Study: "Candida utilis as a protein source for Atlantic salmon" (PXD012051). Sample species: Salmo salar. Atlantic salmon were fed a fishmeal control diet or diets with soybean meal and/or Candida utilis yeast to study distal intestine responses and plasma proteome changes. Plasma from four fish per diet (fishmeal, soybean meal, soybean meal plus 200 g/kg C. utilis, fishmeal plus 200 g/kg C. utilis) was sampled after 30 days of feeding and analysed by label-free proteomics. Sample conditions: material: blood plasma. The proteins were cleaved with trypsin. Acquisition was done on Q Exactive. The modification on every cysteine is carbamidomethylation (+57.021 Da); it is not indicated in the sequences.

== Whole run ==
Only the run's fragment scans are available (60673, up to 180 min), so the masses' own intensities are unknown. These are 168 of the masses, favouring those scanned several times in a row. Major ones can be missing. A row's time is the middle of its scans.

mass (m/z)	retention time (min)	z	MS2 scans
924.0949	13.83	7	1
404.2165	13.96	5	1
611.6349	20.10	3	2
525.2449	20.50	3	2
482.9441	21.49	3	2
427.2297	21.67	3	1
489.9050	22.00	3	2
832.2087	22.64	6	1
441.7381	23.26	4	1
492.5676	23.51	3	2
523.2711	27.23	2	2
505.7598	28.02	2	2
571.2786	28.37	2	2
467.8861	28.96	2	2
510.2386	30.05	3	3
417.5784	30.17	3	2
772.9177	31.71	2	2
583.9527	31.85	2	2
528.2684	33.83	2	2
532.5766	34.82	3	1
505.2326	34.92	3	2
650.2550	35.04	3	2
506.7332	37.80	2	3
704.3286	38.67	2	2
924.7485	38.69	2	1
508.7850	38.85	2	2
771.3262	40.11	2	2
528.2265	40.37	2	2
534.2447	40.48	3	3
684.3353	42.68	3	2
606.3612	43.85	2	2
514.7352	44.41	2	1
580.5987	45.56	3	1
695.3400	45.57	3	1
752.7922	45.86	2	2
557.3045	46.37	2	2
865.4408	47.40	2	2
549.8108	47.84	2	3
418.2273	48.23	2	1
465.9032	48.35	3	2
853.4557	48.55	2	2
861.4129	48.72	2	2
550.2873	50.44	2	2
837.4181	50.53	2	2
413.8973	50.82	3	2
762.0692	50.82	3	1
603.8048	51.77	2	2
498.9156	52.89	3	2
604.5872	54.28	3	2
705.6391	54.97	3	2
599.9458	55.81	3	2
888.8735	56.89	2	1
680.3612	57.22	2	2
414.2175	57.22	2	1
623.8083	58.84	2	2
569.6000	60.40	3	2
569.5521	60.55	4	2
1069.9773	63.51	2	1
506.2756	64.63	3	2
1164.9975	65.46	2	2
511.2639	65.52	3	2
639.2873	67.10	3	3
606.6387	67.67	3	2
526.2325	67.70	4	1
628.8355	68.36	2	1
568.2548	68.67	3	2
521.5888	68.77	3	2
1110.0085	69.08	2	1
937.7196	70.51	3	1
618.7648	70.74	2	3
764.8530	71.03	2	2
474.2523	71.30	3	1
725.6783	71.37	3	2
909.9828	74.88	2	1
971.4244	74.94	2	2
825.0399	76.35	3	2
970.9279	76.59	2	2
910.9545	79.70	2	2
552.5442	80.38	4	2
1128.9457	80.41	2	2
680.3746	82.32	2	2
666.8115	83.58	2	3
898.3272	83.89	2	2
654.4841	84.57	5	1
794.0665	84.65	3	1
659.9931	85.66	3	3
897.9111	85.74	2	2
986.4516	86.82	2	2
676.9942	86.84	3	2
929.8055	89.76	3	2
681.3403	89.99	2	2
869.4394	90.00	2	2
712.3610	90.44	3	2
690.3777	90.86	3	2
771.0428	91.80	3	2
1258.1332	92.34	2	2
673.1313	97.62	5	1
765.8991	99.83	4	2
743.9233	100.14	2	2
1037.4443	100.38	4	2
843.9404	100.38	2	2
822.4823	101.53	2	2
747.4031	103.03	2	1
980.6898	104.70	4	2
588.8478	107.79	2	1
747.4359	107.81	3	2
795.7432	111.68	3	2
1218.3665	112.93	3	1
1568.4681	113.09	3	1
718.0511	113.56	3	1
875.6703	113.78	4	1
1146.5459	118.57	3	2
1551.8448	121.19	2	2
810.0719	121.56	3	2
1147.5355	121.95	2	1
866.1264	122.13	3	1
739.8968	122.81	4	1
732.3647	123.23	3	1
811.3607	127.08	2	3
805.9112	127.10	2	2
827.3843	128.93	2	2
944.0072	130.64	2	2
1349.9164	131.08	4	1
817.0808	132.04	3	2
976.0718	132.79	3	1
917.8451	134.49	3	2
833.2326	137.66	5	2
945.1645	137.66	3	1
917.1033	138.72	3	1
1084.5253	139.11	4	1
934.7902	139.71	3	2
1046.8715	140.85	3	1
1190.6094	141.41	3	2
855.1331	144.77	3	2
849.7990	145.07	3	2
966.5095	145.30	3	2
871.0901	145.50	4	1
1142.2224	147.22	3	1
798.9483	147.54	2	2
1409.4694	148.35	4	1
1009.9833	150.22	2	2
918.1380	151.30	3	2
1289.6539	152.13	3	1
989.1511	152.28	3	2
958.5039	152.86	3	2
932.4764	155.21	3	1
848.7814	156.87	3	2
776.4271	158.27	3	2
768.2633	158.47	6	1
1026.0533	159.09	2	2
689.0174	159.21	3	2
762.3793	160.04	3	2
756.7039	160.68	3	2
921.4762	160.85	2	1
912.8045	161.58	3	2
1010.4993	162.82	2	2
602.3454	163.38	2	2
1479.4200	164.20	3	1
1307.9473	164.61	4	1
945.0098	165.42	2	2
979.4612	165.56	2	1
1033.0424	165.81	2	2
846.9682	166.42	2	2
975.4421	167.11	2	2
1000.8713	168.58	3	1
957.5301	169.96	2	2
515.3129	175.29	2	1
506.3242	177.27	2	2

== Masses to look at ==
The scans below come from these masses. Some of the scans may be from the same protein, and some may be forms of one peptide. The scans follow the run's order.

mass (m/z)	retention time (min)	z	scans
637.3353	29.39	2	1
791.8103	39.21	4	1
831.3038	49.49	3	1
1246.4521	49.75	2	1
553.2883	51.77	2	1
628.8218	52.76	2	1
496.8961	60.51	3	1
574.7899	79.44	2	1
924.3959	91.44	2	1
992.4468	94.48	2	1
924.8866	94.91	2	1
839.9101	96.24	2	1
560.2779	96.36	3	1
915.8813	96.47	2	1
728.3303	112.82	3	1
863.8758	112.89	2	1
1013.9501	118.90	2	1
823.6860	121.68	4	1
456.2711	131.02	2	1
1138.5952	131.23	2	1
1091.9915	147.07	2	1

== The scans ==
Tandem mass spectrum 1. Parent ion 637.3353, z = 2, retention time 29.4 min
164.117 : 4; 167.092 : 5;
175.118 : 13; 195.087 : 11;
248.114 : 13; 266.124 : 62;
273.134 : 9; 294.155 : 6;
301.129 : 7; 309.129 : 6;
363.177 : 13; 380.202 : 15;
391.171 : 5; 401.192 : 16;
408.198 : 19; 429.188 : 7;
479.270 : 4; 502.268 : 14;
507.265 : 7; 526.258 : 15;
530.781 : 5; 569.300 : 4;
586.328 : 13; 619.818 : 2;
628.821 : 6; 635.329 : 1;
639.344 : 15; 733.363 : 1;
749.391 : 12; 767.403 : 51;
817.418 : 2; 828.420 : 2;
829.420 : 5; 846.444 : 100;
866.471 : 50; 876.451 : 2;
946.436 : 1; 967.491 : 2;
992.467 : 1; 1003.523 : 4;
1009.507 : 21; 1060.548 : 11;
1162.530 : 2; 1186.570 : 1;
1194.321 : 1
Peptide candidates:
  VNGHVQLSTYR (0.99)
Protein: Complement component C9 (c9, A0A1S3LT49)
Labelled peaks:
y1 175.118
y4 526.258
y5 639.344
y6 767.403
y7 866.471
y8 1003.523
y8++ 502.268
y9 1060.548
y9++ 530.781
b4 408.198
b5 507.265
b6 635.329
y6-H2O 749.391
b4-NH3 391.171
a4 380.202
a5 479.270
parent-NH3++ 628.821
int(GH-CO) 167.092
int(GH) 195.087
int(GHV) 294.155
int(NGH) 309.129

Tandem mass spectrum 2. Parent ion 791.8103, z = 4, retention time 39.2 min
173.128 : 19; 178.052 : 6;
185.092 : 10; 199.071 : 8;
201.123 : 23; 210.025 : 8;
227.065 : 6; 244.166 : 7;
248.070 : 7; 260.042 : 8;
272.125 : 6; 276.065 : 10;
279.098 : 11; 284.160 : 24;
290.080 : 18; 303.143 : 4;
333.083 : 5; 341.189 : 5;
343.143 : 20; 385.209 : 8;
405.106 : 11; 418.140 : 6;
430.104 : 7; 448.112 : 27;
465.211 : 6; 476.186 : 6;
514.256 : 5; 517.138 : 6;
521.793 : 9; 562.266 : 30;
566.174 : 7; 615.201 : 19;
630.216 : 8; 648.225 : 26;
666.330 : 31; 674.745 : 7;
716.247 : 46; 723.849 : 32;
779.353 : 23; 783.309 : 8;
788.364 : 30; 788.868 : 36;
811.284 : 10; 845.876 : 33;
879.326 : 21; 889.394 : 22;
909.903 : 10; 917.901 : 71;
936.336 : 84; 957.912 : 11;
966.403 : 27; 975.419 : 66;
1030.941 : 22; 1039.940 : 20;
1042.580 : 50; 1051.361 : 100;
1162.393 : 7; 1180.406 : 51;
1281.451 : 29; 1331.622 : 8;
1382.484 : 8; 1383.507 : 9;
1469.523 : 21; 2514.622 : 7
Peptide candidates:
  LSCN[Deamidated]GDYDCEDGSDEDCEPVRKPCGTK (0.95)
Protein: Complement component C9 (c9, A0A1S3LT49)
Labelled peaks:
y4 465.211
y5 562.266
y9 1042.580
y9++ 521.793
y11++ 666.330
y12++ 723.849
y13++ 788.364
y14++ 845.876
y15++ 889.394
y16++ 917.901
y17++ 975.419
y18++ 1039.940
b2 201.123
b6 648.225
b7 811.284
y13-H2O++ 779.353
y17-H2O++ 966.403
y18-H2O++ 1030.941
b3-H2O 343.143
b6-H2O 630.216
a2 173.128
int(SC) 248.070
int(CN[Deamidated]) 276.065
int(DY) 279.098
int(CE) 290.080
int(CN[Deamidated]G) 333.083
int(DCE) 405.106
int(CN[Deamidated]GD) 448.112
y13++ isotope 788.868

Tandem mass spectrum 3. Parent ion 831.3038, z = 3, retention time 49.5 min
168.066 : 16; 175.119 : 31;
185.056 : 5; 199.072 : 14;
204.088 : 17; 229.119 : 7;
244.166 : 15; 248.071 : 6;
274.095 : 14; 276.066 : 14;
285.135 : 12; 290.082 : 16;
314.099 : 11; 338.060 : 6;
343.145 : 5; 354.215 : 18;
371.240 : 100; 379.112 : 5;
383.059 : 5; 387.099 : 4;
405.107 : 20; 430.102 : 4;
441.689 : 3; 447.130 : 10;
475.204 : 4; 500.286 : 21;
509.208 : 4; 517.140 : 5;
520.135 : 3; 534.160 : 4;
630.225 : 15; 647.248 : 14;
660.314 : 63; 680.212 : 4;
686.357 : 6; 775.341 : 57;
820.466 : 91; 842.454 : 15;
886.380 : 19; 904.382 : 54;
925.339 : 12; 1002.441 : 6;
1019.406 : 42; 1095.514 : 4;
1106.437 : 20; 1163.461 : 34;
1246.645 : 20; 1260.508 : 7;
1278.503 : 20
Peptide candidates:
  LSCNGDYDCEDGSDEDCEPVR (0.99)
Protein: Complement component C9 (c9, A0A1S3LT49)
Labelled peaks:
y1 175.119
y3 371.240
y4 500.286
y5 660.314
y6 775.341
y7 904.382
y8 1019.406
y9 1106.437
y10 1163.461
y11 1278.503
b4 475.204
b6 647.248
b8 925.339
y3-NH3 354.215
y7-H2O 886.380
b3-H2O 343.145
b6-NH3 630.225
int(SC) 248.071
int(DC) 276.066
int(CE) 290.082
int(DCE-H2O) 387.099
int(DCE) 405.107
int(CNGD) 447.130
int(DCED) 520.135

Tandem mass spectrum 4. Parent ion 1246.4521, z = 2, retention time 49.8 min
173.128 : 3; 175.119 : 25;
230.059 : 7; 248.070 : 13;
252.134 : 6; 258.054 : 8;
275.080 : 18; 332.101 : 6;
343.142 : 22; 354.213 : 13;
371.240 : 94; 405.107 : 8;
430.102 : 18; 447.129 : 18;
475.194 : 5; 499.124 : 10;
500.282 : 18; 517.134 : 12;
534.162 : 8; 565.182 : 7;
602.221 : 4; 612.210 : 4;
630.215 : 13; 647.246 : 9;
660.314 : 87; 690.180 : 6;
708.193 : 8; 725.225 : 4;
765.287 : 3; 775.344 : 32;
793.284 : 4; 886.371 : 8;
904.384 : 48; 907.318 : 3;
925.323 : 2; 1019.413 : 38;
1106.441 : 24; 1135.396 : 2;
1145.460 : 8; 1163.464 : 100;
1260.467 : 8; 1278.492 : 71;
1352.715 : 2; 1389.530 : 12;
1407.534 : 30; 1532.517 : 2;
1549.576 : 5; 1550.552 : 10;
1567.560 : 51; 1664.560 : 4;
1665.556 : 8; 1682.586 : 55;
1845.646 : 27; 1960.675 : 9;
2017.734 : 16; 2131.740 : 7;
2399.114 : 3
The same neutral mass as scan 3, in a different charge state and at about the same time. Shared peaks include that scan's y4, y5, y6, y7, y8, y9, y10 and y11.
Peptide candidates:
  LSCNGDYDCEDGSDEDCEPVR (0.99)
Protein: Complement component C9 (c9, A0A1S3LT49)
Labelled peaks:
y1 175.119
y3 371.240
y4 500.282
y5 660.314
y6 775.344
y7 904.384
y8 1019.413
y9 1106.441
y10 1163.464
y11 1278.492
y12 1407.534
y13 1567.560
y14 1682.586
y15 1845.646
y16 1960.675
y18 2131.740
b4 475.194
b6 647.246
b8 925.323
y3-NH3 354.213
y7-H2O 886.371
y10-H2O 1145.460
y11-H2O 1260.467
y12-H2O 1389.530
y13-H2O 1549.576
y13-NH3 1550.552
y14-H2O 1664.560
y14-NH3 1665.556
b3-H2O 343.142
b6-NH3 630.215
b7-NH3 793.284
b8-H2O 907.318
a2 173.128
int(SC-H2O) 230.059
int(SC) 248.070
int(CN) 275.080
int(CNG) 332.101
int(DCE) 405.107
int(CNGD) 447.129

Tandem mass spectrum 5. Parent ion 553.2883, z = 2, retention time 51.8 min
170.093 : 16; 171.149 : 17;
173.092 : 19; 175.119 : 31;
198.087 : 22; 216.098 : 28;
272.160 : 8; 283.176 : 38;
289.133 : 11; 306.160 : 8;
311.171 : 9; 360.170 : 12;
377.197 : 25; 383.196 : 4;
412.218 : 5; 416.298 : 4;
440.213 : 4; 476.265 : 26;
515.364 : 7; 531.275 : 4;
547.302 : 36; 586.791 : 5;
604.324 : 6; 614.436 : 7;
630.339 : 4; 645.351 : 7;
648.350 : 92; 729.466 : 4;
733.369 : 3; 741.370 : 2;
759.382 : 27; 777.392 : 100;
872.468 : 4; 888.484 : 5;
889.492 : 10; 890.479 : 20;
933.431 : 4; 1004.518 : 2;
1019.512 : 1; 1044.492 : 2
Peptide candidates:
  GGTLETAVAMR (0.99)
Protein: Complement component C9 (c9, A0A1S3LT49)
Labelled peaks:
y1 175.119
y2 306.160
y3 377.197
y4 476.265
y5 547.302
y6 648.350
y7 777.392
y8 890.479
b3 216.098
y2-NH3 289.133
y3-NH3 360.170
y6-H2O 630.339
y7-H2O 759.382
y8-H2O 872.468
b3-H2O 198.087
b4-H2O 311.171
b5-H2O 440.213
int(TA) 173.092
int(GTL) 272.160
Probably mixed in: VVTAVEGDCDVVLRK (3+), giving y3 416.298, y4 515.364, y5 614.436, y6 729.466, y7 889.492, y8 1004.518

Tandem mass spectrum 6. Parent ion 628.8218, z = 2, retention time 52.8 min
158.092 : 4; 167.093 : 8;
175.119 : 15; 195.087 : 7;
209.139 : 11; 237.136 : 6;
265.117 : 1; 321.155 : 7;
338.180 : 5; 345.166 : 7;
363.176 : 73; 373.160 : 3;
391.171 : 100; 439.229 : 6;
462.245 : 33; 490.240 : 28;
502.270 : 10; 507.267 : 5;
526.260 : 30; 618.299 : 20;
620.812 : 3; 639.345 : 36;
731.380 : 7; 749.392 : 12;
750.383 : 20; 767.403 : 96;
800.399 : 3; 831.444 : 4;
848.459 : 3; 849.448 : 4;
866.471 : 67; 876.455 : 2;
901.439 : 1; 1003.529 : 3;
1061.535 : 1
Compared with scan 1, the neutral mass is about 17.03 Da lighter. Shared peaks include scan 1's y1, y4, y5, y6, y7, y8 and y8++. Moved by the same mass: scan 1's b4 to 391.171, b5 to 490.240, b6 to 618.299.
Peptide candidates:
  VN[Ammonia-loss]GHVQLSTYR (0.70)
Protein: Complement component C9 (c9, A0A1S3LT49), if the peptide is right
Labelled peaks:
y1 175.119
y2 338.180
y3 439.229
y4 526.260
y5 639.345
y6 767.403
y7 866.471
y8 1003.529
y8++ 502.270
b4 391.171
b5 490.240
b6 618.299
b7 731.380
y1-NH3 158.092
y2-NH3 321.155
y6-H2O 749.392
y6-NH3 750.383
y7-H2O 848.459
y7-NH3 849.448
b4-H2O 373.160
b8-H2O 800.399
a4 363.176
a5 462.245
int(GH-CO) 167.093
int(GH) 195.087
int(HV-CO) 209.139
int(HV) 237.136
int(TY) 265.117

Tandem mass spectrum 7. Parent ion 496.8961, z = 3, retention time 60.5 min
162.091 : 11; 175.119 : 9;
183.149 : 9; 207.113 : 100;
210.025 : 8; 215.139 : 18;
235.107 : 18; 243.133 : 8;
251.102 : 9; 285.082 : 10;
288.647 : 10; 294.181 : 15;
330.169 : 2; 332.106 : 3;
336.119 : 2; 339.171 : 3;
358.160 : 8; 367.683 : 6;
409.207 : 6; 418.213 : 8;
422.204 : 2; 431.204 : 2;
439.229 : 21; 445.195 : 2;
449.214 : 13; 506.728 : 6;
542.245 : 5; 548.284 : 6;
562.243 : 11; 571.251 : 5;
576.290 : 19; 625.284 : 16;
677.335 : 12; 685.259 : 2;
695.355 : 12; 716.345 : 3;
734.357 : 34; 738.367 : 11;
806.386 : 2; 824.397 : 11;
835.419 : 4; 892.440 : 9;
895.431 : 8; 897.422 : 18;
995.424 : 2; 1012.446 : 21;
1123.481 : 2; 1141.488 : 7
Peptide candidates:
  SFLEDYGTHYTR (0.99)
Protein: Complement component C9 (c9, A0A1S3LT49)
Labelled peaks:
y1 175.119
y3 439.229
y4 576.290
y4++ 288.647
y5 677.335
y5++ 339.171
y6 734.357
y6++ 367.683
y7 897.422
y7++ 449.214
y8 1012.446
y8++ 506.728
y9 1141.488
y9++ 571.251
b2 235.107
y3-NH3 422.204
y5-H2O++ 330.169
y6-H2O 716.345
y8-NH3 995.424
y9-H2O 1123.481
y9-H2O++ 562.243
a2 207.113
int(LE-CO) 215.139
int(LE) 243.133
int(DYG) 336.119
int(LED) 358.160

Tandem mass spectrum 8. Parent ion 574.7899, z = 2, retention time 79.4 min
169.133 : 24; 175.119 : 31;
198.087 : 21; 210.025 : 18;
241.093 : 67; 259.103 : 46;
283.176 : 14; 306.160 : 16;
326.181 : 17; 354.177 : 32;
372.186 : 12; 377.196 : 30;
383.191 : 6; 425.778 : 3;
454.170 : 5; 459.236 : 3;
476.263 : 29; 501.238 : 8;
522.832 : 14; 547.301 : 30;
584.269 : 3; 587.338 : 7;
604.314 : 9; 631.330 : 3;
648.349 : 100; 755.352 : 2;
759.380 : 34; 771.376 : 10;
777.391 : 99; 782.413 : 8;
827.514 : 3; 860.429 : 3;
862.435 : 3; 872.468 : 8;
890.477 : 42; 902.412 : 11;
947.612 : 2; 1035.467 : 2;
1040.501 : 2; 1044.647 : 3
Against scan 5, this peptide measures about 43.00 Da heavier. Shared peaks include scan 5's y1, y2, y3, y4, y5, y6, y7 and y8. Shifted by that mass: that scan's b3 to 259.103.
Peptide candidates:
  [Carbamyl]-GGTLETAVAMR (0.90)
Protein: Complement component C9 (c9, A0A1S3LT49)
Labelled peaks:
y1 175.119
y2 306.160
y3 377.196
y4 476.263
y5 547.301
y6 648.349
y7 777.391
y8 890.477
b3 259.103
b4 372.186
y4-NH3 459.236
y7-H2O 759.380
y8-H2O 872.468
b3-H2O 241.093
b4-H2O 354.177
b6-H2O 584.269

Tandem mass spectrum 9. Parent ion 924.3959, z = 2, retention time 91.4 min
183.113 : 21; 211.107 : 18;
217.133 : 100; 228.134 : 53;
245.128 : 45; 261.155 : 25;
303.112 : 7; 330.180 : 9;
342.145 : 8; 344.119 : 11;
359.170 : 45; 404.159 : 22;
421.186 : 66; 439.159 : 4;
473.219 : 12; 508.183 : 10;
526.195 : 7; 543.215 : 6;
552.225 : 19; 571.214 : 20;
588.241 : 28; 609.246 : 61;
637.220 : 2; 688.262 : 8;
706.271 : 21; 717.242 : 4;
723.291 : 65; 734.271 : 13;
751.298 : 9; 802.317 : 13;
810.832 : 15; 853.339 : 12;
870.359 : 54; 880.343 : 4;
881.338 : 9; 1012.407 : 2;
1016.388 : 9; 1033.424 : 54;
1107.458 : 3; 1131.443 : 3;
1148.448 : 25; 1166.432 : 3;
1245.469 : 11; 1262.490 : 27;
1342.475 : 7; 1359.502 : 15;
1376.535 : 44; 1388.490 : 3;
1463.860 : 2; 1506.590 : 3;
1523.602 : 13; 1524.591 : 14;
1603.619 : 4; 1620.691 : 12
Peptide candidates:
  INPFNNDYFNGMCNK (0.99)
Protein: Complement component C9 (c9, A0A1S3LT49)
Labelled peaks:
y2 261.155
y3 421.186
y4 552.225
y5 609.246
y6 723.291
y7 870.359
y8 1033.424
y9 1148.448
y10 1262.490
y11 1376.535
y12 1523.602
y13++ 810.832
b2 228.134
y3-NH3 404.159
y6-NH3 706.271
y7-NH3 853.339
y8-NH3 1016.388
y10-NH3 1245.469
y11-NH3 1359.502
y13-NH3 1603.619
y13-NH3++ 802.317
b2-NH3 211.107
int(PF-CO) 217.133
int(PF) 245.128
int(NGM) 303.112
int(NND) 344.119
int(NPF) 359.170
int(PFNND) 588.241
int(PFNNDY) 751.298

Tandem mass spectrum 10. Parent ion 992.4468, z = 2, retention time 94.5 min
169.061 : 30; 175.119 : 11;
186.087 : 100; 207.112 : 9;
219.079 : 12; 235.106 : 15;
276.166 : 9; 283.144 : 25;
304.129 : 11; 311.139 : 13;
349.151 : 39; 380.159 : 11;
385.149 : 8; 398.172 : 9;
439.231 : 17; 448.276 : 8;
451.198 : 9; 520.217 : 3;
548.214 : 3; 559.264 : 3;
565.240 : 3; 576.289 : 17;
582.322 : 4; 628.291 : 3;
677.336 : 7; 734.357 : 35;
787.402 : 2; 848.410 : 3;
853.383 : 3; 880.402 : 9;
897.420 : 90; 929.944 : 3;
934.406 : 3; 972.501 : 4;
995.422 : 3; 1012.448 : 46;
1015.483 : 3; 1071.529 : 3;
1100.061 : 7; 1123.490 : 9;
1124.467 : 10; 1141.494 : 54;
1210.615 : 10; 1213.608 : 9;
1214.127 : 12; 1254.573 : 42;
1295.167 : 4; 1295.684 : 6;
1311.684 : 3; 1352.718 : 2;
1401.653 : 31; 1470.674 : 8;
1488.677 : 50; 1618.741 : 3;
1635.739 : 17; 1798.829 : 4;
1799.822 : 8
Against scan 7, this peptide measures about 495.21 Da heavier. Recurring here: that scan's y1, y3, y4, y5, y6, y7, y8 and y9.
Peptide candidates:
  GQYFSFLEDYGTHYTR (0.99)
Protein: Complement component C9 (c9, A0A1S3LT49)
Labelled peaks:
y1 175.119
y2 276.166
y3 439.231
y4 576.289
y5 677.336
y6 734.357
y7 897.420
y8 1012.448
y9 1141.494
y10 1254.573
y11 1401.653
y12 1488.677
y13 1635.739
b2 186.087
b3 349.151
y4-NH3 559.264
y7-NH3 880.402
y8-NH3 995.422
y9-H2O 1123.490
y9-NH3 1124.467
y12-H2O 1470.674
b2-NH3 169.061
b5-H2O 565.240
int(FS-CO) 207.112
int(FS) 235.106
int(YF-CO) 283.144
int(YF) 311.139
int(YFS-H2O) 380.159
int(YFS) 398.172

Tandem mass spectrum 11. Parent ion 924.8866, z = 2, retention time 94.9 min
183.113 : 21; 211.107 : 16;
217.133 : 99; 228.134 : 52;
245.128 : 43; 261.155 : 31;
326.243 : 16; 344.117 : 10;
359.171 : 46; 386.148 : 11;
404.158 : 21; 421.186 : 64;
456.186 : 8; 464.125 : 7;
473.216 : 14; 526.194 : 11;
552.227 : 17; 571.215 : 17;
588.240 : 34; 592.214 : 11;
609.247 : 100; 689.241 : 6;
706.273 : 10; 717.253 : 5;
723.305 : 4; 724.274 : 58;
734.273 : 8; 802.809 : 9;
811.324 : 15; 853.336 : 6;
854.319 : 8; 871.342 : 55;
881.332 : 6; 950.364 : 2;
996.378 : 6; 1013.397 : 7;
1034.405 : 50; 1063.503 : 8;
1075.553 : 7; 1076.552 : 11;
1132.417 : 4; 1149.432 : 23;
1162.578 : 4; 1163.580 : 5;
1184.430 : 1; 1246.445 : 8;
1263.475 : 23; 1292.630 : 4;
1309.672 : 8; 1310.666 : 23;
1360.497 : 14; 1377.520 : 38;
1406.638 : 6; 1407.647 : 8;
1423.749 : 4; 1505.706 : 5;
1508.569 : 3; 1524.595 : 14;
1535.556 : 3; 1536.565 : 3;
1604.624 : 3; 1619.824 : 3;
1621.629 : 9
Compared with scan 9, this peptide measures about 0.98 Da heavier. Shared peaks include that scan's b2, y2, y3, y4 and y5. Moved by the same mass: that scan's y6 to 724.274, y7 to 871.342, y8 to 1034.405, y9 to 1149.432, y10 to 1263.475.
Peptide candidates:
  INPFNNDYFN[Deamidated]GMCNK (0.99)
Protein: Complement component C9 (c9, A0A1S3LT49)
Labelled peaks:
y2 261.155
y3 421.186
y4 552.227
y5 609.247
y6 724.274
y7 871.342
y8 1034.405
y9 1149.432
y10 1263.475
y11 1377.520
y12 1524.595
y13 1621.629
y13++ 811.324
b2 228.134
y3-NH3 404.158
y7-NH3 854.319
y10-NH3 1246.445
y11-NH3 1360.497
y13-NH3 1604.624
y13-NH3++ 802.809
b2-NH3 211.107
int(PF-CO) 217.133
int(PF) 245.128
int(NND) 344.117
int(NPF) 359.171
int(N[Deamidated]GMC) 464.125
int(NPFN) 473.216
int(PFNND) 588.240

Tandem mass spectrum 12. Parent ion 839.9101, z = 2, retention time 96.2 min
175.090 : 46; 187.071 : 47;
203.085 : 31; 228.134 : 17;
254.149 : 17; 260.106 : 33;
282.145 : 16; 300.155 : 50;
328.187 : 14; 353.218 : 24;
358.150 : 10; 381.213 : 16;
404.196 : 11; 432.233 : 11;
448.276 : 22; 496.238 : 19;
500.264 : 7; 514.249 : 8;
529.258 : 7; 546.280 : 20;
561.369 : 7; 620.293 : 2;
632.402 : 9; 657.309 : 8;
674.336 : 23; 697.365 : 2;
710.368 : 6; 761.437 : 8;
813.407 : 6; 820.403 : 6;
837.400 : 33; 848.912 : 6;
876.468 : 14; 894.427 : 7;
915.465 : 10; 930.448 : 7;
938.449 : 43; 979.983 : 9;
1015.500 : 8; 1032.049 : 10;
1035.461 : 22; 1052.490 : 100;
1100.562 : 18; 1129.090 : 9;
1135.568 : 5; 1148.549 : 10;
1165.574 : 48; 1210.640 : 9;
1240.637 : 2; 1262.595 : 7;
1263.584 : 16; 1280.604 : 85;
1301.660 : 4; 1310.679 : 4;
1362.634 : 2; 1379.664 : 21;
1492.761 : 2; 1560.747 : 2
Peptide candidates:
  EGLVDINTYQNWAR (0.99)
Protein: Complement component C9 (c9, A0A1S3LT49)
Labelled peaks:
y3 432.233
y4 546.280
y5 674.336
y6 837.400
y7 938.449
y8 1052.490
y9 1165.574
y10 1280.604
y11 1379.664
y12 1492.761
b2 187.071
b3 300.155
b5 514.249
y4-NH3 529.258
y5-NH3 657.309
y8-NH3 1035.461
y9-NH3 1148.549
y10-H2O 1262.595
y10-NH3 1263.584
y11-NH3 1362.634
b3-H2O 282.145
b4-H2O 381.213
b5-H2O 496.238
int(IN) 228.134
int(LVD) 328.187

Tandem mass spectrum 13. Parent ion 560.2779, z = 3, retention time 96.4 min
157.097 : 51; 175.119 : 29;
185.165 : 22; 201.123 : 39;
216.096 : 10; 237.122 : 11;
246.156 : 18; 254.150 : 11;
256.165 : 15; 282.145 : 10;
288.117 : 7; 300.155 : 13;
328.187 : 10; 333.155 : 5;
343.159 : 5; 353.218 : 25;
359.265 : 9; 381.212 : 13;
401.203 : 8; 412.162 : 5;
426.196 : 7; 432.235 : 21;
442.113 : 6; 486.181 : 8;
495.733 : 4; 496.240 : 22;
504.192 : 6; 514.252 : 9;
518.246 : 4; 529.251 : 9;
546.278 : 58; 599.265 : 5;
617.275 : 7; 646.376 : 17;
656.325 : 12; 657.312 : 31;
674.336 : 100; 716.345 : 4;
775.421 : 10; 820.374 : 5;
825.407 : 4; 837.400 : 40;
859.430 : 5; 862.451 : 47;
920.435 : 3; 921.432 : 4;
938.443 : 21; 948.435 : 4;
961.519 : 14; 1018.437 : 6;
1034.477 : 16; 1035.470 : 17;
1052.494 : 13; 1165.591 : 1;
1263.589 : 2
The same neutral mass as scan 12, in a different charge state and at about the same time. Shared peaks include that scan's b3, b5, y3, y4, y5, y6, y7 and y8.
Peptide candidates:
  EGLVDINTYQNWAR (0.99)
Protein: Complement component C9 (c9, A0A1S3LT49)
Labelled peaks:
y1 175.119
y2 246.156
y3 432.235
y4 546.278
y5 674.336
y6 837.400
y7 938.443
y8 1052.494
b3 300.155
b5 514.252
y4-NH3 529.251
y5-NH3 657.312
y6-NH3 820.374
y7-H2O 920.435
y8-H2O 1034.477
y8-NH3 1035.470
b3-H2O 282.145
b4-H2O 381.212
b5-H2O 496.240
int(NT) 216.096
int(LVD) 328.187
int(DIN) 343.159
y7-H2O isotope 921.432

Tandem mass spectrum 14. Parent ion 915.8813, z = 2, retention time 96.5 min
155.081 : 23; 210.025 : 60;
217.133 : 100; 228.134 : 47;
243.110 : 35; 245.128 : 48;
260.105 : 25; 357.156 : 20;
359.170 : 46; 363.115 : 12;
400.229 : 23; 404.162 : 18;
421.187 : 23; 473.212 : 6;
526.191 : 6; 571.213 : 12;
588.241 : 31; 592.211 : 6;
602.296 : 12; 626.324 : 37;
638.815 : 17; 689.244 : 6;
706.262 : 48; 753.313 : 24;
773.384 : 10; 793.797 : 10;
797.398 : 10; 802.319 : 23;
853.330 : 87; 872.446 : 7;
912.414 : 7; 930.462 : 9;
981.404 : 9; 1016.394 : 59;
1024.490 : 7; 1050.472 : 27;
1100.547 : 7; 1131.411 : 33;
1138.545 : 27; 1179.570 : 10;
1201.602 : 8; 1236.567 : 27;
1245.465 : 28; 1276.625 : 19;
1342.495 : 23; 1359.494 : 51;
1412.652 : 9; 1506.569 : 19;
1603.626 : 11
Peptide candidates:
  INPFNNDYFN[Ammonia-loss]GMCNK (0.35)
  INPFNNDYFNGMCN[Ammonia-loss]K (0.30)
The doubt is over which residue is modified.
Protein: Complement component C9 (c9, A0A1S3LT49), if the peptide is right
Labelled peaks under the best match:
y3 421.187
y6 706.262
y7 853.330
y8 1016.394
y9 1131.411
y10 1245.465
y11 1359.494
y12 1506.569
y13 1603.626
y13++ 802.319
b2 228.134
y3-NH3 404.162
y6-NH3 689.244
y13-NH3++ 793.797
int(PF-CO) 217.133
int(PF) 245.128
int(NPF) 359.170
int(NPFN) 473.212
int(PFNND) 588.241

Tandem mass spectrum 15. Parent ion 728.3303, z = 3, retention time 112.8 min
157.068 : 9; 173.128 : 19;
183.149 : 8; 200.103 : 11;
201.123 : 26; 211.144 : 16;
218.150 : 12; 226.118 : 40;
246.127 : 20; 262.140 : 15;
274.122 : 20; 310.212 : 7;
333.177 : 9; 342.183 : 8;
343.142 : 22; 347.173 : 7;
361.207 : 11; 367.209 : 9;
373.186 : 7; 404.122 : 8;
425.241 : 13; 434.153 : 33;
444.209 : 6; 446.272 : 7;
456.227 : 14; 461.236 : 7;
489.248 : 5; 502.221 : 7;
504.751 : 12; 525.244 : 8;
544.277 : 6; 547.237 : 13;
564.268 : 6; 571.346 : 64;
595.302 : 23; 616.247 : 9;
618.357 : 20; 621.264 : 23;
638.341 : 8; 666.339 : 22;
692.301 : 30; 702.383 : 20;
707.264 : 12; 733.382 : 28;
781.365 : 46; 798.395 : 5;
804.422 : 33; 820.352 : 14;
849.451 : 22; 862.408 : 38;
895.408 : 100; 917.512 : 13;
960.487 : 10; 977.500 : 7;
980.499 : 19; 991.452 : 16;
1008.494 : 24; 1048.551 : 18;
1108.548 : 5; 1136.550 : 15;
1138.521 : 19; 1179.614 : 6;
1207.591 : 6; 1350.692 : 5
Peptide candidates:
  CLCLCLPQFEGLACQDAK (0.99)
Protein: Complement component C9 (c9, A0A1S3LT49)
Labelled peaks:
y2 218.150
y3 333.177
y4 461.236
y5 621.264
y6 692.301
y8 862.408
y9 991.452
y10 1138.521
b2 274.122
b3 434.153
b4 547.237
b5 707.264
b6 820.352
y2-NH3 201.123
y4-NH3 444.209
a2 246.127
int(PQF) 373.186
int(CQD) 404.122

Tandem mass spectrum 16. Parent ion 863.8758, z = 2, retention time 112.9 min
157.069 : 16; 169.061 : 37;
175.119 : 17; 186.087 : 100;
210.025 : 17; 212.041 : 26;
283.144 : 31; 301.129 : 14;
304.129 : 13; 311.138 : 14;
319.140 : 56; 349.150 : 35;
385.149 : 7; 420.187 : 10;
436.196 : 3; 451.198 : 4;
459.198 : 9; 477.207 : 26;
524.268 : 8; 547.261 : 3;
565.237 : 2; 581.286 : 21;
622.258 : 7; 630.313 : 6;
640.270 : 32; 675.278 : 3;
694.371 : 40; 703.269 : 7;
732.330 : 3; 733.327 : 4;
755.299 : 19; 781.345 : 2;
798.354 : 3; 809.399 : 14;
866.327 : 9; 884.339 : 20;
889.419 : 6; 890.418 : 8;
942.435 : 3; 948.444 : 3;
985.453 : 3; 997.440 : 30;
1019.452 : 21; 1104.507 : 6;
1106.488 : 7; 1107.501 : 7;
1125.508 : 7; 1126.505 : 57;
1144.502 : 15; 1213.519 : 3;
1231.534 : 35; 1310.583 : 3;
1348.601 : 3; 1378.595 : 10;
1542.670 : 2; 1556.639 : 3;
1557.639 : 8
Compared with scan 10, the neutral mass is about 257.14 Da lighter. Shared peaks include that scan's b2 and b3. Moved by the same mass: that scan's y4 to 319.140 (y2 here), y5 to 420.187 (y3 here), y6 to 477.207 (y4 here), y7 to 640.270 (y5 here), y8 to 755.299 (y6 here).
Peptide candidates:
  GQYFSFLEDYGTHY (0.99)
Protein: Complement component C9 (c9, A0A1S3LT49)
Labelled peaks:
y2 319.140
y3 420.187
y4 477.207
y5 640.270
y6 755.299
y7 884.339
y8 997.440
y9 1144.502
y10 1231.534
y11 1378.595
b2 186.087
b3 349.150
y2-H2O 301.129
y4-H2O 459.198
y5-H2O 622.258
y7-H2O 866.327
y10-H2O 1213.519
b2-NH3 169.061
b5-H2O 565.237
int(YF-CO) 283.144
int(YF) 311.138

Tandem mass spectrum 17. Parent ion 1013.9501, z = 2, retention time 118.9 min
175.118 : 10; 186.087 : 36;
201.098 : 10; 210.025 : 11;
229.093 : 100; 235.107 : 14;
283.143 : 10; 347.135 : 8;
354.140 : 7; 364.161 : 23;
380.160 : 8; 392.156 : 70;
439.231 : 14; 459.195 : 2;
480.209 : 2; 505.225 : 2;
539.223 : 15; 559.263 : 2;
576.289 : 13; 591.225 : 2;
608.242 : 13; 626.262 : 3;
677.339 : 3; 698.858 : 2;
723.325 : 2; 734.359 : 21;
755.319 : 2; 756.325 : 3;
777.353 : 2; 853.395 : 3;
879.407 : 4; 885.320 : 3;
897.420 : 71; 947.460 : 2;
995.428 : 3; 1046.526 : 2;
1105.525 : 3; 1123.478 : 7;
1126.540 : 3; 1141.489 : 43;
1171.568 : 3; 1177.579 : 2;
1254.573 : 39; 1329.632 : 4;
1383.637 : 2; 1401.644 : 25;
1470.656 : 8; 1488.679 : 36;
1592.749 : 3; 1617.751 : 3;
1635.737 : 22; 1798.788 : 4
Against scan 10, the neutral mass is about 43.01 Da heavier. Shared peaks include that scan's y5, y6, y7, y9, y10, y11, y12 and y13. Shifted by that mass: scan 10's b2 to 229.093, b3 to 392.156.
Peptide candidates:
  [Carbamyl]-GQYFSFLEDYGTHYTR (0.90)
Protein: Complement component C9 (c9, A0A1S3LT49)
Labelled peaks:
y1 175.118
y3 439.231
y4 576.289
y5 677.339
y6 734.359
y7 897.420
y9 1141.489
y10 1254.573
y11 1401.644
y12 1488.679
y13 1635.737
y14 1798.788
b2 229.093
b3 392.156
b4 539.223
b5 626.262
y4-NH3 559.263
y7-H2O 879.407
y8-NH3 995.428
y9-H2O 1123.478
y11-H2O 1383.637
y12-H2O 1470.656
b5-H2O 608.242
b6-H2O 755.319
a2 201.098
a3 364.161
int(FS) 235.107
int(YGTH) 459.195
int(FLED) 505.225

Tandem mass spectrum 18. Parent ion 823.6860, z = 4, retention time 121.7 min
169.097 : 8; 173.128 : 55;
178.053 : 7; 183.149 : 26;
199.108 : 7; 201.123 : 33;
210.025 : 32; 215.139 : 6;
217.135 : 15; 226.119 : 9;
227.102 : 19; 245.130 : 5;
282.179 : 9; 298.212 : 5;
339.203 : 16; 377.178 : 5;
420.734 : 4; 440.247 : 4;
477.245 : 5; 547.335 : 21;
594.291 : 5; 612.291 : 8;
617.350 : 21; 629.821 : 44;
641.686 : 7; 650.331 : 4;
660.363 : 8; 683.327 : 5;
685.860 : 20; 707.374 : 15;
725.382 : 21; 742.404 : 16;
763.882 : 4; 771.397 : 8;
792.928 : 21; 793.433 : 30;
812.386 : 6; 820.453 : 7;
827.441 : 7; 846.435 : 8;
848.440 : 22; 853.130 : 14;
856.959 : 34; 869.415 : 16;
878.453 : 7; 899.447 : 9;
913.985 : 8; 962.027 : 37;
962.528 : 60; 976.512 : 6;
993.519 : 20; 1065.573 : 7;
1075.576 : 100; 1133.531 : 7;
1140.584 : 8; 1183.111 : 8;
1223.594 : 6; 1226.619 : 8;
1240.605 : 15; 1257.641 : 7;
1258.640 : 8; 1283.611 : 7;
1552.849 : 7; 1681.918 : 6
Peptide candidates:
  TVGDAPALLSSEPEPIQTLIPLSMPDANTRR with an M+2 precursor (0.90)
Protein: Complement component C9 (c9, A0A1S3LT49)
Labelled peaks:
y5 617.350
y11 1257.641
y12++ 685.860
y13++ 742.404
y14++ 792.928
y15++ 856.959
y17++ 962.027
y17+++ 641.686
y21++ 1183.111
y22++ 1226.619
b2 201.123
b8 725.382
y11-NH3 1240.605
y15-NH3++ 848.440
b7-H2O 594.291
b8-H2O 707.374
b9-H2O 820.453
a2 173.128
int(PAL) 282.179
int(ALL) 298.212
int(PIQ) 339.203
int(PIQT) 440.247
y14++ isotope 793.433
y17++ isotope 962.528
y11 isotope 1258.640

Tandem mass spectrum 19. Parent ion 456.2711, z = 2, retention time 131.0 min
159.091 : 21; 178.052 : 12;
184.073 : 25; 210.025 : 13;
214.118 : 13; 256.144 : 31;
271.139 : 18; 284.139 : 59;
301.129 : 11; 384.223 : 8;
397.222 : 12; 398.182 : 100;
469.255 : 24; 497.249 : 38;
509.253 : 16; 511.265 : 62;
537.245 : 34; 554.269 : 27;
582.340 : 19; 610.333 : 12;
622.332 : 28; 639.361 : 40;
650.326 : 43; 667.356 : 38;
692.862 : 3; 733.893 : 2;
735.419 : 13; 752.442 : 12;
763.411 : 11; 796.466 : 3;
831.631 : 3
Peptide candidates:
  LPWNVGLL (0.90)
Protein: Complement component C9 (c9, A0A1S3LT49)
Labelled peaks:
b3 397.222
b4 511.265
b5 610.333
b6 667.356
b6-NH3 650.326
b7-NH3 763.411
a5 582.340
a6 639.361
int(NVG) 271.139
int(NVGL) 384.223
int(PWN) 398.182
int(PWNV) 497.249
int(PWNVG) 554.269
Imm-W 159.091

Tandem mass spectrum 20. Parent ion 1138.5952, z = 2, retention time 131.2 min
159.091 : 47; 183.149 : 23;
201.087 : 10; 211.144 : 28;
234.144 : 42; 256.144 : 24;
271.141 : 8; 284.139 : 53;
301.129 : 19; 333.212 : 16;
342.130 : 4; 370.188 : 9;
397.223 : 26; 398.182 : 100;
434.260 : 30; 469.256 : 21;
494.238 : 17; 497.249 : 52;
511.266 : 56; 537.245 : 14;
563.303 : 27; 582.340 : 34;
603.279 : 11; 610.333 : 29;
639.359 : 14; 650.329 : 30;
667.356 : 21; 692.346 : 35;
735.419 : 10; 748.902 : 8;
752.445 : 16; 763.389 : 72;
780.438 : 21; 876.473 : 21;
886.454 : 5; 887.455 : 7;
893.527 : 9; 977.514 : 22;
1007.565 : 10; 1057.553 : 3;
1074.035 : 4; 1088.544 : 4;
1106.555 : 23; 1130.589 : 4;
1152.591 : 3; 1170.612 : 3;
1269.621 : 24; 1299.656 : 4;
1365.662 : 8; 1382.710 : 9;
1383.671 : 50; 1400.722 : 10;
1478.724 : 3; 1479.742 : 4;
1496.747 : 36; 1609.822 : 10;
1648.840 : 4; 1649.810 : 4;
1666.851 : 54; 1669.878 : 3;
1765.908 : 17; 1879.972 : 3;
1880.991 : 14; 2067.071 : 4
Relative to scan 19, this peptide measures about 1364.65 Da heavier. Recurring here: scan 19's b3, b4, b5 and b6.
Peptide candidates:
  LPWNVGLLNYETIAEETVSK (0.99)
Protein: Complement component C9 (c9, A0A1S3LT49)
Labelled peaks:
y2 234.144
y3 333.212
y4 434.260
y5 563.303
y6 692.346
y7 763.389
y8 876.473
y9 977.514
y10 1106.555
y11 1269.621
y12 1383.671
y13 1496.747
y14 1609.822
y15 1666.851
y16 1765.908
y17 1879.972
b2 211.144
b3 397.223
b4 511.266
b5 610.333
b6 667.356
b7 780.438
b8 893.527
b9 1007.565
b12 1400.722
y10-H2O 1088.544
y12-H2O 1365.662
y13-H2O 1478.724
y15-H2O 1648.840
y15-NH3 1649.810
b4-NH3 494.238
b6-NH3 650.329
b12-H2O 1382.710
a2 183.149
a5 582.340
a6 639.359
a7 752.445
int(AE) 201.087
int(PW-CO) 256.144
int(NVG) 271.141
int(PW) 284.139
int(WN) 301.129
int(PWN) 398.182
int(PWNV) 497.249
Imm-W 159.091

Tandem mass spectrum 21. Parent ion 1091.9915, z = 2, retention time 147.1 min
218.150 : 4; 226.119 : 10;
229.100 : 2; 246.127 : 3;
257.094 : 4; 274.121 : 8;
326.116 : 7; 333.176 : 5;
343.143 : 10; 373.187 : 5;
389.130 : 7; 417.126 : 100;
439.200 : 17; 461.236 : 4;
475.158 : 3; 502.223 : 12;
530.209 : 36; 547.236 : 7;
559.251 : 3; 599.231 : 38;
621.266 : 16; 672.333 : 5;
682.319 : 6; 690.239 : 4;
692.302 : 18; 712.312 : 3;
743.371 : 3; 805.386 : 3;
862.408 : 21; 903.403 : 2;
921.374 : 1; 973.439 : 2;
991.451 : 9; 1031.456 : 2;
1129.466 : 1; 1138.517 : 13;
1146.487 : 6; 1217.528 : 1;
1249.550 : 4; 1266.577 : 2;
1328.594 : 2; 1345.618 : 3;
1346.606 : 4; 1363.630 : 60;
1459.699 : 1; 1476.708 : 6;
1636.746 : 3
Same neutral mass as scan 15, in a different charge state, but 34 min later. Recurring here: that scan's y2, y3, y4, y5, y6, y8, y9 and y10.
Peptide candidates:
  CLCLCLPQFEGLACQDAK (0.99)
Protein: Complement component C9 (c9, A0A1S3LT49)
Labelled peaks:
y2 218.150
y3 333.176
y4 461.236
y5 621.266
y6 692.302
y7 805.386
y8 862.408
y9 991.451
y10 1138.517
y11 1266.577
y12 1363.630
y12++ 682.319
y13 1476.708
y14 1636.746
b2 274.121
b4 547.236
y9-H2O 973.439
y11-NH3 1249.550
y12-H2O 1345.618
y12-NH3 1346.606
y13-NH3 1459.699
a2 246.127
int(PQ) 226.119
int(PQF) 373.187
int(ACQD) 475.158
int(PQFEG) 559.251
int(PQFEGL) 672.333

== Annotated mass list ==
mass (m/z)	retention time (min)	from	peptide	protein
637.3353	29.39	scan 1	VNGHVQLSTYR	Complement component C9 (A0A1S3LT49)
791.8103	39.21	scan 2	LSCN[Deamidated]GDYDCEDGSDEDCEPVRKPCGTK	Complement component C9 (A0A1S3LT49)
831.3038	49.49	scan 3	LSCNGDYDCEDGSDEDCEPVR	Complement component C9 (A0A1S3LT49)
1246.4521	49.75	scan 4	LSCNGDYDCEDGSDEDCEPVR	Complement component C9 (A0A1S3LT49)
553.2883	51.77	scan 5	GGTLETAVAMR	Complement component C9 (A0A1S3LT49)
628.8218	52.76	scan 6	VN[Ammonia-loss]GHVQLSTYR (uncertain)	Complement component C9 (A0A1S3LT49), if the peptide is right
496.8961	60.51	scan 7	SFLEDYGTHYTR	Complement component C9 (A0A1S3LT49)
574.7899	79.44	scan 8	[Carbamyl]-GGTLETAVAMR	Complement component C9 (A0A1S3LT49)
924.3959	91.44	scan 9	INPFNNDYFNGMCNK	Complement component C9 (A0A1S3LT49)
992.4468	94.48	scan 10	GQYFSFLEDYGTHYTR	Complement component C9 (A0A1S3LT49)
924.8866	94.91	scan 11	INPFNNDYFN[Deamidated]GMCNK	Complement component C9 (A0A1S3LT49)
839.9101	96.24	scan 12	EGLVDINTYQNWAR	Complement component C9 (A0A1S3LT49)
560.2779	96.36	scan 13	EGLVDINTYQNWAR	Complement component C9 (A0A1S3LT49)
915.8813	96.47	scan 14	INPFNNDYFN[Ammonia-loss]GMCNK (only a guess)	Complement component C9 (A0A1S3LT49), if the peptide is right
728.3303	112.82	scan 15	CLCLCLPQFEGLACQDAK	Complement component C9 (A0A1S3LT49)
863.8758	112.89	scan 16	GQYFSFLEDYGTHY	Complement component C9 (A0A1S3LT49)
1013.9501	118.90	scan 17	[Carbamyl]-GQYFSFLEDYGTHYTR	Complement component C9 (A0A1S3LT49)
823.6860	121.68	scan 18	TVGDAPALLSSEPEPIQTLIPLSMPDANTRR with an M+2 precursor	Complement component C9 (A0A1S3LT49)
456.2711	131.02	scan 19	LPWNVGLL	Complement component C9 (A0A1S3LT49)
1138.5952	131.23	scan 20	LPWNVGLLNYETIAEETVSK	Complement component C9 (A0A1S3LT49)
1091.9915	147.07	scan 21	CLCLCLPQFEGLACQDAK	Complement component C9 (A0A1S3LT49)

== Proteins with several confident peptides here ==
- Scans 1, 2, 3, 4, 5, 7, 8, 9, 10, 11, 12, 13, 15, 16, 17, 18, 19, 20 and 21: 13 peptides of Complement component C9 (c9, A0A1S3LT49). These scans cover residues 124-150, 174-188, 200-219, 295-305, 331-346, 430-440, 446-490 and 525-542 of its 602 residues. Scans 6 and 14 may belong here too.